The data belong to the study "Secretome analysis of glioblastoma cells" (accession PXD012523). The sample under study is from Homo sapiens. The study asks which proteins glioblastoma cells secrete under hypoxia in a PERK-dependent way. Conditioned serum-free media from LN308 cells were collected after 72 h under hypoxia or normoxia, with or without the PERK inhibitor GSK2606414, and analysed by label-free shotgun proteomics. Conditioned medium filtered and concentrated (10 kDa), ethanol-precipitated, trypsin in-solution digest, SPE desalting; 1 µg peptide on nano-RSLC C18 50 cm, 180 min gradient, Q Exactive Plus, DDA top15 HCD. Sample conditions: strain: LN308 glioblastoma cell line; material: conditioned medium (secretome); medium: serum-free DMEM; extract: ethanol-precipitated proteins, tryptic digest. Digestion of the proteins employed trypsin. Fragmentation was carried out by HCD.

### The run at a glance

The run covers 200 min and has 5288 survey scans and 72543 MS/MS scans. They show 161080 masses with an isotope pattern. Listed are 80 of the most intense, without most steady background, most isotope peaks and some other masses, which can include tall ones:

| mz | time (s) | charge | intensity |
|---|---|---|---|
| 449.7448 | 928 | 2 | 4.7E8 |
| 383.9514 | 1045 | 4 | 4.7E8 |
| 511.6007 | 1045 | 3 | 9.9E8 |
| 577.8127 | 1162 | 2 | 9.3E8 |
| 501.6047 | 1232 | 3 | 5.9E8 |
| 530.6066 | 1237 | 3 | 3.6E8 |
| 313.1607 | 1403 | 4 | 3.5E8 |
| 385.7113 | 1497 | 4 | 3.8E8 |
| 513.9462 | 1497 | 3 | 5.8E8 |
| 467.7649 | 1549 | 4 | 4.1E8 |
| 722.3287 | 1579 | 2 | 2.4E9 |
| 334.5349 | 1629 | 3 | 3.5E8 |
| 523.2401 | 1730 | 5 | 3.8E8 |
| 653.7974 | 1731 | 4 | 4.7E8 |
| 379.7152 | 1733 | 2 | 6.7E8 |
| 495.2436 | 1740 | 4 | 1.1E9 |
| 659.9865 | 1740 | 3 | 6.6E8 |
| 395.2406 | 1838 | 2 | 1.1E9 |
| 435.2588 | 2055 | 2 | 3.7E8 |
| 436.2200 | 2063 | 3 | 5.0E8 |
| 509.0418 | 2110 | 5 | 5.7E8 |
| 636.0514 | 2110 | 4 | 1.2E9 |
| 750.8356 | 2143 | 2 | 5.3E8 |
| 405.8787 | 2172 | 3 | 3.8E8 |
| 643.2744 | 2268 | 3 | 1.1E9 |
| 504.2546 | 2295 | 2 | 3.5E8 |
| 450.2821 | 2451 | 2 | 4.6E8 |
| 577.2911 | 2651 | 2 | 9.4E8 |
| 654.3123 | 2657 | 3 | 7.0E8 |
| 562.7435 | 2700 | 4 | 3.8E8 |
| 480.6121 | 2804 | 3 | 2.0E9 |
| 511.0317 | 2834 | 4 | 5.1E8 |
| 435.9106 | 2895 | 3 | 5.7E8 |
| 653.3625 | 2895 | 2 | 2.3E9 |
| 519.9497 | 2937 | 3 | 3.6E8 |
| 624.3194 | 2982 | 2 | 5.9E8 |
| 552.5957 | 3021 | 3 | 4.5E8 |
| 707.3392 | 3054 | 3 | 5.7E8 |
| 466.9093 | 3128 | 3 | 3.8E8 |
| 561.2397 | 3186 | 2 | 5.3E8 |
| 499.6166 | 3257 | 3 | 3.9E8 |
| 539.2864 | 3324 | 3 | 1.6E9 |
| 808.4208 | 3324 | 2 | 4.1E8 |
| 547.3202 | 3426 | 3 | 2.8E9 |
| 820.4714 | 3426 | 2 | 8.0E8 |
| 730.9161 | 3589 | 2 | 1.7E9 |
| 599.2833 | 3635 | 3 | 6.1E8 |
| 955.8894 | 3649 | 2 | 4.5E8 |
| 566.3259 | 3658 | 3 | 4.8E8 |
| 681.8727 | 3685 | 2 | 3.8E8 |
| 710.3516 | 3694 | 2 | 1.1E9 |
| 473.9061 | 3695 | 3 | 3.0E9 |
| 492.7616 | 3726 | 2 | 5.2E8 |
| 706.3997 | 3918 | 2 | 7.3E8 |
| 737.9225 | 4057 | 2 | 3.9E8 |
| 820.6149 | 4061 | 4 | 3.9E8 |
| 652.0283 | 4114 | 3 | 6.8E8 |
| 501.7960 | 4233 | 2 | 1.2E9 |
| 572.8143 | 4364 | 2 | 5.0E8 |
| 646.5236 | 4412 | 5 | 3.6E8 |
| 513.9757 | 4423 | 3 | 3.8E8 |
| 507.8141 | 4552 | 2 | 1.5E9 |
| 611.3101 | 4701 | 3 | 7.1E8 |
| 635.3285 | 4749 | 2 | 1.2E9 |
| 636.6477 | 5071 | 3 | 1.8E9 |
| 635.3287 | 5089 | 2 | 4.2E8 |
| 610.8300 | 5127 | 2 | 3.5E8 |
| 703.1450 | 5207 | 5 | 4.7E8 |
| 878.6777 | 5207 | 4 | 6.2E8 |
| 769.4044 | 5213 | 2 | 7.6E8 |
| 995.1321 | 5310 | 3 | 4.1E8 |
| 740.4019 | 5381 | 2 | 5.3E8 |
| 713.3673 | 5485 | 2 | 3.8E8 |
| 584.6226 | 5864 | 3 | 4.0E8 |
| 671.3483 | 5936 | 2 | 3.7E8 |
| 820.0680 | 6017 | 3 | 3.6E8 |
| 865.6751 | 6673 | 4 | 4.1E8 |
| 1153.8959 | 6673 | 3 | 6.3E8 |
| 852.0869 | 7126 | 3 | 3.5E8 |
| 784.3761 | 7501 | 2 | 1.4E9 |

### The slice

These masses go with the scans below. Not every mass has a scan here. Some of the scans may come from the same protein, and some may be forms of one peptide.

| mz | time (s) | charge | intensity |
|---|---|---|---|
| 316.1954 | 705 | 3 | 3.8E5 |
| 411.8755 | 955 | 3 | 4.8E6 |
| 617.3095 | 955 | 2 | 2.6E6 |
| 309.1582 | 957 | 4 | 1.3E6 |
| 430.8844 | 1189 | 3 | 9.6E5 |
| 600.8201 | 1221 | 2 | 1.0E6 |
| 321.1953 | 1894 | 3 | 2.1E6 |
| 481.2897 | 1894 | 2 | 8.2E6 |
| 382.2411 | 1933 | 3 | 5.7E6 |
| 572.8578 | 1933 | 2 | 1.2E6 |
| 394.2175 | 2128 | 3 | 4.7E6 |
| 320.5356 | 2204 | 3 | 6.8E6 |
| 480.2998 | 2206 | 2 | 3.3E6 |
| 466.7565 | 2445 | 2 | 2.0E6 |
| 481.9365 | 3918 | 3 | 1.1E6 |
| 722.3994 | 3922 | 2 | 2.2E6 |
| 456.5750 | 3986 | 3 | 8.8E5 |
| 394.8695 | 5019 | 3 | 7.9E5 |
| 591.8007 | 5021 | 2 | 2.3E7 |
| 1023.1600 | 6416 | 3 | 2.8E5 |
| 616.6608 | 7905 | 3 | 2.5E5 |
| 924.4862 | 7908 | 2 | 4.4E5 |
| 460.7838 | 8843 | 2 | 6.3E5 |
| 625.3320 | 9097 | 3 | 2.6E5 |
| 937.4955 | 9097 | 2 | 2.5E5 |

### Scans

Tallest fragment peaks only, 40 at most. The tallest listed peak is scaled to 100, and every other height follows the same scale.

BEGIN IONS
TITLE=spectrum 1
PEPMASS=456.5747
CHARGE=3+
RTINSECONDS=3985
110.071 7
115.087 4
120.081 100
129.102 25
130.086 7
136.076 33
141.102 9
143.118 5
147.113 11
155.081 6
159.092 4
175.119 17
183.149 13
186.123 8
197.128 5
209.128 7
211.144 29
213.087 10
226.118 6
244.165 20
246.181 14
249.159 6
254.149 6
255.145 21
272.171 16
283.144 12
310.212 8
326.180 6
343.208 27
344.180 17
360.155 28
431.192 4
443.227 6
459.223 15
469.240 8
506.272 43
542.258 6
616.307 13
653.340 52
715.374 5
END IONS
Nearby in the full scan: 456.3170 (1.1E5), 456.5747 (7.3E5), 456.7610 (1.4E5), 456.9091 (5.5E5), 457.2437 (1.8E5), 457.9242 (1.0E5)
Assignment: (cam)-KAPDFVFYAPR (60%); or K(cam)APDFVFYAPR (20%); or KAPD(cam)FVFYAPR (5%); or another sequence or form (15%)
The peaks do not settle the modification site.
From: Moesin (MSN, P26038) (or a close relative)
Fragment assignments (first sequence):
* 120.081 = b2-H2O^2
* 136.076 = imm. Y
* 175.119 = y1
* 186.123 = b1
* 213.087 = int(PD)
* 226.118 = b4-H2O^2
* 255.145 = y2-NH3
* 272.171 = y2
* 326.180 = y3-NH3
* 343.208 = y3
* 360.155 = int(PDF)
* 431.192 = int(APDF)
* 459.223 = int(PDFV)
* 469.240 = b4
* 506.272 = y4
* 616.307 = b5
* 653.340 = y5
* 715.374 = b6

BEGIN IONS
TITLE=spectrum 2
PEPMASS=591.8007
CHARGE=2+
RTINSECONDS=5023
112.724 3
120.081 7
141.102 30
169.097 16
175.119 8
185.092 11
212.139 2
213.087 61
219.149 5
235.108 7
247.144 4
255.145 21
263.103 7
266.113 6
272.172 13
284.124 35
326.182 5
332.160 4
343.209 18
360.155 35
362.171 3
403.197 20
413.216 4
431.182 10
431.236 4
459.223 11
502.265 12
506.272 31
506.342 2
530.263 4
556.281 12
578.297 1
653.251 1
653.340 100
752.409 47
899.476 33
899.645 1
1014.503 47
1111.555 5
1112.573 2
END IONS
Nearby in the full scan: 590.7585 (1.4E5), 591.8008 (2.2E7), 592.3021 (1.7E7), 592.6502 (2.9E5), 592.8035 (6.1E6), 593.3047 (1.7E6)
Assignment: APDFVFYAPR (99%)
From: Moesin (MSN, P26038) (or a close relative)
Fragment assignments:
* 120.081 = imm. F
* 141.102 = a2
* 169.097 = b2
* 175.119 = y1
* 185.092 = int(PD-CO)
* 213.087 = int(PD)
* 219.149 = int(FV-CO)
* 235.108 = int(YA)
* 247.144 = int(FV)
* 255.145 = y2-NH3
* 263.103 = int(DF)
* 266.113 = b3-H2O
* 272.172 = y2
* 284.124 = b3
* 326.182 = y3-NH3
* 332.160 = int(YAP)
* 343.209 = y3
* 360.155 = int(PDF)
* 362.171 = int(DFV)
* 459.223 = int(PDFV)
* 502.265 = a5
* 506.272 = y4
* 530.263 = b5
* 556.281 = y9^2
* 653.340 = y5
* 752.409 = y6
* 899.476 = y7
* 1014.503 = y8
* 1111.555 = y9

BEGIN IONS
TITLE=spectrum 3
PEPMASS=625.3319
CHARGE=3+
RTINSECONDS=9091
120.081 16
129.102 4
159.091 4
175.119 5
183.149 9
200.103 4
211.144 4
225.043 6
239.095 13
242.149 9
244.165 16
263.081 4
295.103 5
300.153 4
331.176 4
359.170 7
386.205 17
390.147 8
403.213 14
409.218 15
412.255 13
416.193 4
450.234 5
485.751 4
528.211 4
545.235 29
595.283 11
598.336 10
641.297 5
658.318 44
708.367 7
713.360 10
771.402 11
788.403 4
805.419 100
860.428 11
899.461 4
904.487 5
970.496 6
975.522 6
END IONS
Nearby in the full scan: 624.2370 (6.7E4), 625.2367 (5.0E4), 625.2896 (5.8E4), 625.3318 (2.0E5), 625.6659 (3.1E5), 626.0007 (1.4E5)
Assignment: (+26)-QGFGELLQAVPLADSFR (85%); or another sequence or form (15%)
From: DNA repair nuclease/redox regulator APEX1 (APEX1, P27695)
Fragment assignments:
* 120.081 = imm. F
* 175.119 = y1
* 183.149 = int(PL-CO)
* 200.103 = int(QA)
* 211.144 = int(PL)
* 242.149 = int(LQ)
* 300.153 = int(GEL)
* 331.176 = a3
* 359.170 = b3
* 403.213 = y7^2
* 409.218 = y3
* 412.255 = int(LQAV)
* 416.193 = b4
* 528.211 = b5-NH3
* 545.235 = b5
* 595.283 = y5
* 641.297 = b6-NH3
* 658.318 = b6
* 708.367 = y6
* 771.402 = b7
* 805.419 = y7
* 899.461 = b8
* 904.487 = y8
* 970.496 = b9
* 975.522 = y9

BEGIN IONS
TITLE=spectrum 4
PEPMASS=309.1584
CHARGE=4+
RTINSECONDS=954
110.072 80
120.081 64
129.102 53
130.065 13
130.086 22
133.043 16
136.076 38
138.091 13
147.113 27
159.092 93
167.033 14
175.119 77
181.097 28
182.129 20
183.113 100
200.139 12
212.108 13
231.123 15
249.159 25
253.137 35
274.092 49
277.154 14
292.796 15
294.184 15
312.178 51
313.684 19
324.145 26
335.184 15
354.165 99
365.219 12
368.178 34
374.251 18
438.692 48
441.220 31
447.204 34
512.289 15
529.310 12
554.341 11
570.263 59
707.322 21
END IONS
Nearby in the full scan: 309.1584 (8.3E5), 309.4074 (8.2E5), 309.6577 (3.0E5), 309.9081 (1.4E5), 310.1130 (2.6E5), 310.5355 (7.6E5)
Assignment: IQVWHEEHR (99%)
From: Moesin (MSN, P26038)
Fragment assignments:
* 110.072 = imm. H
* 159.092 = imm. W
* 175.119 = y1
* 212.108 = y3-H2O^2
* 312.178 = y2
* 324.145 = int(WH)
* 354.165 = y5^2
* 438.692 = y6-NH3^2
* 441.220 = y3
* 447.204 = y6^2
* 570.263 = y4
* 707.322 = y5

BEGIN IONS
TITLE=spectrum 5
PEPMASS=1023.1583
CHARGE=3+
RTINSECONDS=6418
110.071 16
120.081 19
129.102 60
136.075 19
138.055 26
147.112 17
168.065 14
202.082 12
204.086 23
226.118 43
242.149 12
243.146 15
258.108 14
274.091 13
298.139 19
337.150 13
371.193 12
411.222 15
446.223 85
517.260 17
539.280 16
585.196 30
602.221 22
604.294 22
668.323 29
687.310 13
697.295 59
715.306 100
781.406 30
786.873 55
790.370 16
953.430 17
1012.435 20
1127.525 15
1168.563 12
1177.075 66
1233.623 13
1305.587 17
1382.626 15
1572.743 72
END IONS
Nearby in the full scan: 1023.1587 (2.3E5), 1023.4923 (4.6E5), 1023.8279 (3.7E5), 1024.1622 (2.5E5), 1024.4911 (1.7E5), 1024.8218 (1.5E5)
Assignment: C(pyrocam)SENKLPAELQELPGLSHQYWSAPSDK (35%); or another sequence or form (65%)
From: DNA repair nuclease/redox regulator APEX1 (APEX1, P27695), if the peptide is right
Fragment assignments:
* 110.071 = imm. H
* 129.102 = y1-H2O
* 136.075 = imm. Y
* 147.112 = y1
* 242.149 = int(LQ)
* 243.146 = int(NK)
* 258.108 = int(QE)
* 298.139 = int(PAE)
* 371.193 = int(ELQ)
* 411.222 = int(LPAE)
* 446.223 = y4
* 517.260 = y5
* 539.280 = int(PAELQ)
* 585.196 = b5-NH3
* 602.221 = b5
* 604.294 = y6
* 668.323 = int(PAELQE)
* 687.310 = a6
* 697.295 = b6-H2O
* 715.306 = b6
* 786.873 = y14^2
* 790.370 = y7
* 953.430 = y8
* 1012.435 = b9
* 1168.563 = y21-NH3^2
* 1177.075 = y21^2
* 1233.623 = y22^2
* 1305.587 = y11
* 1382.626 = b12
* 1572.743 = y14

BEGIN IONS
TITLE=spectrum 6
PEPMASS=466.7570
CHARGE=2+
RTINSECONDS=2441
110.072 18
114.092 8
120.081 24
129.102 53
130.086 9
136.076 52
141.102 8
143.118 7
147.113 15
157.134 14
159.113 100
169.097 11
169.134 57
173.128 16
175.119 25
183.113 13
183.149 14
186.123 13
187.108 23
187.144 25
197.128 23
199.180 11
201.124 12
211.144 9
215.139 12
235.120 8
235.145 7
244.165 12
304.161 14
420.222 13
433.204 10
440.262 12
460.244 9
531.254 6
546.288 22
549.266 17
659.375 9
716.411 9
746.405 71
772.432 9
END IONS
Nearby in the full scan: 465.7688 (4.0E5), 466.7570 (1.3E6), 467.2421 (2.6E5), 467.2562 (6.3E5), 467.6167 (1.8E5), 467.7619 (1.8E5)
Assignment: SVSLLEER (99%)
From: Carbohydrate sulfotransferase 3 (CHST3, Q7LGC8)
Fragment assignments:
* 159.113 = a2
* 169.097 = b2-H2O
* 175.119 = y1
* 187.108 = b2
* 304.161 = y2
* 433.204 = y3
* 546.288 = y4
* 659.375 = y5
* 746.405 = y6

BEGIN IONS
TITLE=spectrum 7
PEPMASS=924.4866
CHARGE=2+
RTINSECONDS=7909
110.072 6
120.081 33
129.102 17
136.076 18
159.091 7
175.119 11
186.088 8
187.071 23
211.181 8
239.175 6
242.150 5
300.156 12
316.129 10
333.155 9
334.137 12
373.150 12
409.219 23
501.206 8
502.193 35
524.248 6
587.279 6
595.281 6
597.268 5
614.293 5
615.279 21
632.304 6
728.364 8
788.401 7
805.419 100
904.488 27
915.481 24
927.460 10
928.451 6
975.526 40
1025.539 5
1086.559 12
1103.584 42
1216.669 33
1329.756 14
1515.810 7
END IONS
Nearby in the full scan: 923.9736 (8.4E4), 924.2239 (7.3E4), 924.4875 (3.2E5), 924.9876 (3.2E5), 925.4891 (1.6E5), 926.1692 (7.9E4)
Compared with scan 3, this peptide measures about 26.02 Da lighter. The peaks in common include scan 3's y1, y3, y5, y7, y8 and y9. Shifted by that mass: scan 3's b3 to 333.155, b6 to 632.304.
Assignment: QGFGELLQAVPLADSFR (99%)
From: DNA repair nuclease/redox regulator APEX1 (APEX1, P27695)
Fragment assignments:
* 120.081 = imm. F
* 175.119 = y1
* 186.088 = b2
* 187.071 = int(GE)
* 242.150 = int(LQ)
* 300.156 = int(GEL)
* 316.129 = b3-NH3
* 333.155 = b3
* 334.137 = int(FGE)
* 373.150 = b4-NH3
* 409.219 = y3
* 501.206 = b5-H2O
* 502.193 = b5-NH3
* 524.248 = y4
* 595.281 = y5
* 614.293 = b6-H2O
* 615.279 = b6-NH3
* 632.304 = b6
* 728.364 = b7-NH3
* 788.401 = y7-NH3
* 805.419 = y7
* 904.488 = y8
* 915.481 = parent-H2O^2
* 927.460 = b9-NH3
* 975.526 = y9
* 1025.539 = b10-H2O
* 1086.559 = y10-NH3
* 1103.584 = y10
* 1216.669 = y11
* 1329.756 = y12
* 1515.810 = y14

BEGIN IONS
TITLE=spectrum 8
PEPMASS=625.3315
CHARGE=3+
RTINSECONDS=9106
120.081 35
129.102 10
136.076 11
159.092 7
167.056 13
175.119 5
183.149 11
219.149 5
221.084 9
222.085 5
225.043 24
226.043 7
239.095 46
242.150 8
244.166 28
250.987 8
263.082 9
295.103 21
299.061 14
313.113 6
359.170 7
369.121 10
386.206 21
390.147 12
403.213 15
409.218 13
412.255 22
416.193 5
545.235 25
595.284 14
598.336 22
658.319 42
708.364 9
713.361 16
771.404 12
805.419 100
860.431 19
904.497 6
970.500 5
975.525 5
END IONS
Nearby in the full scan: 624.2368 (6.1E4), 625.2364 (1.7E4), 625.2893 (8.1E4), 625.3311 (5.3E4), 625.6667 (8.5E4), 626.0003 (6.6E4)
Same precursor as scan 3 and at about the same time. The peaks in common include scan 3's y1, y3, y5, y6, y7, y7^2, y8 and y9.
Assignment: (+26)-QGFGELLQAVPLADSFR (90%)
From: DNA repair nuclease/redox regulator APEX1 (APEX1, P27695)
Fragment assignments:
* 120.081 = imm. F
* 175.119 = y1
* 242.150 = int(LQ)
* 359.170 = b3
* 403.213 = y7^2
* 409.218 = y3
* 412.255 = int(LQAV)
* 416.193 = b4
* 545.235 = b5
* 595.284 = y5
* 658.319 = b6
* 708.364 = y6
* 771.404 = b7
* 805.419 = y7
* 904.497 = y8
* 970.500 = b9
* 975.525 = y9

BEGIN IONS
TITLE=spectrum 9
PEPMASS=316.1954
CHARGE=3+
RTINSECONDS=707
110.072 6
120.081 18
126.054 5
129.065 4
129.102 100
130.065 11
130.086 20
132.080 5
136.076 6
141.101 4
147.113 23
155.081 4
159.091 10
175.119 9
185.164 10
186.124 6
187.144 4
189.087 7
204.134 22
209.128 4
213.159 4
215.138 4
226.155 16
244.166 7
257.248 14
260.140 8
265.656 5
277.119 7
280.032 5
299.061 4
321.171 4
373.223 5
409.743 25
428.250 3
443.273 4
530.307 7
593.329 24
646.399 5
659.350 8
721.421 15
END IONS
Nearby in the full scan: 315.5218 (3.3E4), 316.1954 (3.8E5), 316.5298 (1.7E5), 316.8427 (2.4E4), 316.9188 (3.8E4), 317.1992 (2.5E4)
Assignment: KPKFELGK (99%)
From: Small ribosomal subunit protein eS1 (RPS3A, P61247)
Fragment assignments:
* 120.081 = imm. F
* 129.102 = y1-H2O
* 130.086 = y1-NH3
* 147.113 = y1
* 186.124 = y2-H2O
* 204.134 = y2
* 209.128 = b2-NH3
* 226.155 = b2
* 373.223 = int(PKF)
* 409.743 = y7^2
* 428.250 = y4-H2O
* 593.329 = y5
* 721.421 = y6

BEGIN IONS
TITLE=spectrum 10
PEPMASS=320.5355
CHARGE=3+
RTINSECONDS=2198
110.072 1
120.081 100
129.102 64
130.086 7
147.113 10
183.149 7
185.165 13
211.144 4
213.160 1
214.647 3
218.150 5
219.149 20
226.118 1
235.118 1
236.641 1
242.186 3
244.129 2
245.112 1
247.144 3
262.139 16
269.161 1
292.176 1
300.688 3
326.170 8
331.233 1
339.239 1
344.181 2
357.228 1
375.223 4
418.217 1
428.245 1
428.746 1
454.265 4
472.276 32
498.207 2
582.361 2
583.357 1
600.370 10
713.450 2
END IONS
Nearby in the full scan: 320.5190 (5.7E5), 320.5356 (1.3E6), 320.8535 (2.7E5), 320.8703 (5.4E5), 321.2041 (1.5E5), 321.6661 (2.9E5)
Assignment: FVIKPIDK (99%)
From: Moesin (MSN, P26038) (or a close relative)
Fragment assignments:
* 120.081 = imm. F
* 129.102 = y1-H2O
* 130.086 = y1-NH3
* 147.113 = y1
* 183.149 = int(PI-CO)
* 185.165 = int(VI-CO)
* 211.144 = int(PI)
* 213.160 = int(VI)
* 219.149 = a2
* 236.641 = y4^2
* 242.186 = int(IK)
* 244.129 = y2-H2O
* 245.112 = y2-NH3
* 247.144 = b2
* 262.139 = y2
* 292.176 = y5-NH3^2
* 300.688 = y5^2
* 326.170 = int(PID)
* 339.239 = int(IKP)
* 357.228 = y6^2
* 375.223 = y3
* 454.265 = y4-H2O
* 472.276 = y4
* 582.361 = y5-H2O
* 600.370 = y5
* 713.450 = y6

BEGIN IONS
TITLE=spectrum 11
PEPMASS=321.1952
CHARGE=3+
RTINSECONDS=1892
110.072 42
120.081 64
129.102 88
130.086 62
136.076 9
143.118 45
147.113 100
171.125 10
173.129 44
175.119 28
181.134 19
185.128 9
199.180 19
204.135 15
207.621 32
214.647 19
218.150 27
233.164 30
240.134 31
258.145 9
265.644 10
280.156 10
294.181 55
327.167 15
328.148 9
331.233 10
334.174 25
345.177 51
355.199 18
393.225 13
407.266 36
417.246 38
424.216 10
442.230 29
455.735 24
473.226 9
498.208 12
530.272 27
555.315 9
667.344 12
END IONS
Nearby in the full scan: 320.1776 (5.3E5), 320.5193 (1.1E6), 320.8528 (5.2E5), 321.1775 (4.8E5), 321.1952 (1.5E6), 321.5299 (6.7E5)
Assignment: KESPLLFK (99%)
From: Moesin (MSN, P26038)
Fragment assignments:
* 120.081 = imm. F
* 129.102 = y1-H2O
* 130.086 = y1-NH3
* 147.113 = y1
* 204.135 = y3^2
* 240.134 = b2-H2O
* 258.145 = b2
* 294.181 = y2
* 327.167 = b3-H2O
* 328.148 = b3-NH3
* 345.177 = b3
* 407.266 = y3
* 417.246 = y7^2
* 424.216 = b4-H2O
* 442.230 = b4
* 555.315 = b5

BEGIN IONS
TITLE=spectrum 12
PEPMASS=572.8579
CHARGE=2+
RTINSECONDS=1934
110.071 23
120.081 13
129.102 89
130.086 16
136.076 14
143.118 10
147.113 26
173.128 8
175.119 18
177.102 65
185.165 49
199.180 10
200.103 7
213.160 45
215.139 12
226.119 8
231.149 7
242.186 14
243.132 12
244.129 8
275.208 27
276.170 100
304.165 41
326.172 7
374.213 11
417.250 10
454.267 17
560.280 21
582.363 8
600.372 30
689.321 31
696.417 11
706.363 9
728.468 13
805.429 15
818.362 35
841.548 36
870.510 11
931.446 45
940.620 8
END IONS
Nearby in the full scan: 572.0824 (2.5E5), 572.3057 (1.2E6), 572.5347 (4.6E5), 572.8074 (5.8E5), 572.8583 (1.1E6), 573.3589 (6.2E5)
Assignment: (cam)-FVIKPIDKK (85%); or another sequence or form (15%)
From: Moesin (MSN, P26038) (or a close relative)
Fragment assignments:
* 120.081 = imm. F
* 129.102 = y1-H2O
* 130.086 = y1-NH3
* 147.113 = y1
* 177.102 = a1
* 185.165 = int(VI-CO)
* 213.160 = int(VI)
* 242.186 = int(IK)
* 244.129 = int(DK)
* 275.208 = y2
* 276.170 = a2
* 304.165 = b2
* 326.172 = int(PID)
* 417.250 = b3
* 454.267 = int(KPID)
* 582.363 = y5-H2O
* 600.372 = y5
* 728.468 = y6
* 841.548 = y7
* 870.510 = b7
* 940.620 = y8

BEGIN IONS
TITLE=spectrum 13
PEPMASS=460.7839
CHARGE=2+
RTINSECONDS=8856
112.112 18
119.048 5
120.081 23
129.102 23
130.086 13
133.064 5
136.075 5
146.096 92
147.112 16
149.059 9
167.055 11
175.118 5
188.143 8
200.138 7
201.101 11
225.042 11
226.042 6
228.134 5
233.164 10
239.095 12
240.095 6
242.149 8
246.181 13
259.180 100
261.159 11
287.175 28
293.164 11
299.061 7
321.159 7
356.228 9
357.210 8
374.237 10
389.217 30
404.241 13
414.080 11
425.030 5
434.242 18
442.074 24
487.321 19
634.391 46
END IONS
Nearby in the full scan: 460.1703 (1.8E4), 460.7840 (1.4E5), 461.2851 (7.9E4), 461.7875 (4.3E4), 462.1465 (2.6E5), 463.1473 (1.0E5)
Assignment: (+26)-LFFLQVK (85%); or another sequence or form (15%)
From: Moesin (MSN, P26038) (or a close relative)
Fragment assignments:
* 112.112 = a1
* 120.081 = imm. F
* 129.102 = y1-H2O
* 130.086 = y1-NH3
* 147.112 = y1
* 200.138 = int(QV-CO)
* 228.134 = int(QV)
* 233.164 = int(FL-CO)
* 242.149 = int(LQ)
* 246.181 = y2
* 259.180 = a2
* 261.159 = int(FL)
* 287.175 = b2
* 356.228 = y3-H2O
* 357.210 = y3-NH3
* 374.237 = y3
* 389.217 = int(FLQ)
* 434.242 = b3
* 487.321 = y4
* 634.391 = y5

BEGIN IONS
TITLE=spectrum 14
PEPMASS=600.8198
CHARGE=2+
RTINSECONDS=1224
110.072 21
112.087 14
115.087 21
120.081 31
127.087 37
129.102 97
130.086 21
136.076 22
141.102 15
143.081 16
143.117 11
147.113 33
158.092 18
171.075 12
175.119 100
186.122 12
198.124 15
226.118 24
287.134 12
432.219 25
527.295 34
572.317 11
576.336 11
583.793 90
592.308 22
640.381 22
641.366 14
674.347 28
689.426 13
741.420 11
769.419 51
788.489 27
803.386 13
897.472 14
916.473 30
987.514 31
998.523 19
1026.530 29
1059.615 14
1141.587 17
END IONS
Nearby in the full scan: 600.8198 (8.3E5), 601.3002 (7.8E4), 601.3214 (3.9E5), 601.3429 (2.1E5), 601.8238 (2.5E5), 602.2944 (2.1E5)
Assignment: (cam)-RALELEQER (85%); or another sequence or form (15%)
From: Moesin (MSN, P26038)
Fragment assignments:
* 112.087 = imm. R-NH3
* 158.092 = y1-NH3
* 175.119 = y1
* 287.134 = y2-NH3
* 432.219 = y3
* 527.295 = b4
* 592.308 = parent-NH3^2
* 640.381 = b5
* 674.347 = y5
* 741.420 = a6
* 769.419 = b6
* 803.386 = y6
* 897.472 = b7
* 916.473 = y7
* 987.514 = y8
* 998.523 = a8
* 1026.530 = b8

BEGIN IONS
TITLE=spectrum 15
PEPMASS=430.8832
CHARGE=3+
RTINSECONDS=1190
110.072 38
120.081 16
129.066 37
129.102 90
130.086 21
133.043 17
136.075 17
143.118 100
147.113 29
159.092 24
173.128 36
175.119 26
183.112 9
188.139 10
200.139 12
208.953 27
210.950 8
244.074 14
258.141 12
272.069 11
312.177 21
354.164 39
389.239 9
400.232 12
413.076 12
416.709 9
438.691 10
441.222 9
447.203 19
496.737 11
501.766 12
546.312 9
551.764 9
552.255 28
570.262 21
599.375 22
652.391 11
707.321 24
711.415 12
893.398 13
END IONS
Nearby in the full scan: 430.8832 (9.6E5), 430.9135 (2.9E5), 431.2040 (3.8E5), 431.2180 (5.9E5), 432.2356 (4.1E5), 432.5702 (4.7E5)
Compared with scan 4, the neutral mass is about 57.02 Da heavier. The peaks in common include scan 4's y1, y2, y3, y4, y5, y5^2 and y6^2.
Assignment: (cam)-IQVWHEEHR (75%); or another sequence or form (25%)
From: Moesin (MSN, P26038), if the peptide is right
Fragment assignments:
* 110.072 = imm. H
* 143.118 = a1
* 159.092 = imm. W
* 175.119 = y1
* 312.177 = y2
* 354.164 = y5^2
* 416.709 = b6-H2O^2
* 438.691 = y6-NH3^2
* 441.222 = y3
* 447.203 = y6^2
* 496.737 = y7^2
* 551.764 = y8-H2O^2
* 552.255 = y4-H2O
* 570.262 = y4
* 707.321 = y5
* 893.398 = y6

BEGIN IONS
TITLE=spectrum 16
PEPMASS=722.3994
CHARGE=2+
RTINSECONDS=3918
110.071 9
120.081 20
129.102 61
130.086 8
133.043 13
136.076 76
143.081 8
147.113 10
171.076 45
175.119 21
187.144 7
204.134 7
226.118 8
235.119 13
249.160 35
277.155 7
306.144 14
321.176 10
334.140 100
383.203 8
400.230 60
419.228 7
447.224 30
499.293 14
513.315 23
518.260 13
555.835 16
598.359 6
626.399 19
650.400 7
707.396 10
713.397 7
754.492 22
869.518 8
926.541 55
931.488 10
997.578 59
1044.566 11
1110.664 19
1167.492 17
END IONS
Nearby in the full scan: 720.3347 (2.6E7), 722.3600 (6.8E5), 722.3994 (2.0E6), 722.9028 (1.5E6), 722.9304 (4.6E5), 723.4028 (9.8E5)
Assignment: (+26)-SGYLAGDKLLPQR (85%); or another sequence or form (15%)
From: Moesin (MSN, P26038)
Fragment assignments:
* 136.076 = imm. Y
* 143.081 = a2
* 171.076 = b2
* 175.119 = y1
* 226.118 = int(PQ)
* 249.160 = int(YL-CO)
* 277.155 = int(YL)
* 306.144 = a3
* 334.140 = b3
* 383.203 = y3-NH3
* 400.230 = y3
* 419.228 = a4
* 447.224 = b4
* 499.293 = y9^2
* 513.315 = y4
* 518.260 = b5
* 555.835 = y10^2
* 626.399 = y5
* 713.397 = parent-H2O^2
* 754.492 = y6
* 869.518 = y7
* 926.541 = y8
* 931.488 = b9
* 997.578 = y9
* 1044.566 = b10
* 1110.664 = y10

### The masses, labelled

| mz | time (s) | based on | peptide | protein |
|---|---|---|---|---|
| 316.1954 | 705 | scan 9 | KPKFELGK | RPS3A |
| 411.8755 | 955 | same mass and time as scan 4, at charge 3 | IQVWHEEHR | MSN |
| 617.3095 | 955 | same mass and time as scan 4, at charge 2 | IQVWHEEHR | MSN |
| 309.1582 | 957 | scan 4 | IQVWHEEHR | MSN |
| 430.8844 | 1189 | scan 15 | (cam)-IQVWHEEHR (uncertain) | MSN, if the peptide is right |
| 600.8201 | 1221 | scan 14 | (cam)-RALELEQER | MSN |
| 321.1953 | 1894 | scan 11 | KESPLLFK | MSN |
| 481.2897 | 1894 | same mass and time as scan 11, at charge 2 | KESPLLFK | MSN |
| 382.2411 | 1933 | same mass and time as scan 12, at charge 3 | (cam)-FVIKPIDKK | MSN (or a close relative) |
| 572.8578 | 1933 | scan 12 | (cam)-FVIKPIDKK | MSN (or a close relative) |
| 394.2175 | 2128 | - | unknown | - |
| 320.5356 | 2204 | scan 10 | FVIKPIDK | MSN (or a close relative) |
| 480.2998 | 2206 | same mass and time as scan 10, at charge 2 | FVIKPIDK | MSN (or a close relative) |
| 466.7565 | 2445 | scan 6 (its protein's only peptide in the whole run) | SVSLLEER | CHST3 (rests on one peptide) |
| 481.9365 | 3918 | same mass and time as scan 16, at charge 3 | (+26)-SGYLAGDKLLPQR | MSN |
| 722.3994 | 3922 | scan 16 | (+26)-SGYLAGDKLLPQR | MSN |
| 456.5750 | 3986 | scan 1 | (cam)-KAPDFVFYAPR (site uncertain) | MSN (or a close relative) |
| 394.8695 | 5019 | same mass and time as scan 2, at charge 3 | APDFVFYAPR | MSN (or a close relative) |
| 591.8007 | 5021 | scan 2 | APDFVFYAPR | MSN (or a close relative) |
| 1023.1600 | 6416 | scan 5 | C(pyrocam)SENKLPAELQELPGLSHQYWSAPSDK (only a guess) | APEX1, if the peptide is right |
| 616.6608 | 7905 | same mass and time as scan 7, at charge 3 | QGFGELLQAVPLADSFR | APEX1 |
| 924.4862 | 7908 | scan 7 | QGFGELLQAVPLADSFR | APEX1 |
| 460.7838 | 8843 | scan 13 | (+26)-LFFLQVK | MSN (or a close relative) |
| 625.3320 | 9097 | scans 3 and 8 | (+26)-QGFGELLQAVPLADSFR | APEX1 |
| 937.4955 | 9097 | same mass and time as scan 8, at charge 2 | (+26)-QGFGELLQAVPLADSFR | APEX1 |

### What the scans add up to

- Scans 1, 2, 4, 10, 11, 12, 13, 14 and 16: 9 peptides of Moesin (MSN, P26038). These scans cover residues 72-79, 101-107, 144-156, 172-180, 255-273 and 371-379 of its 577 residues. 5 of the peptides could also come from a close relative. Scan 15 may belong here too.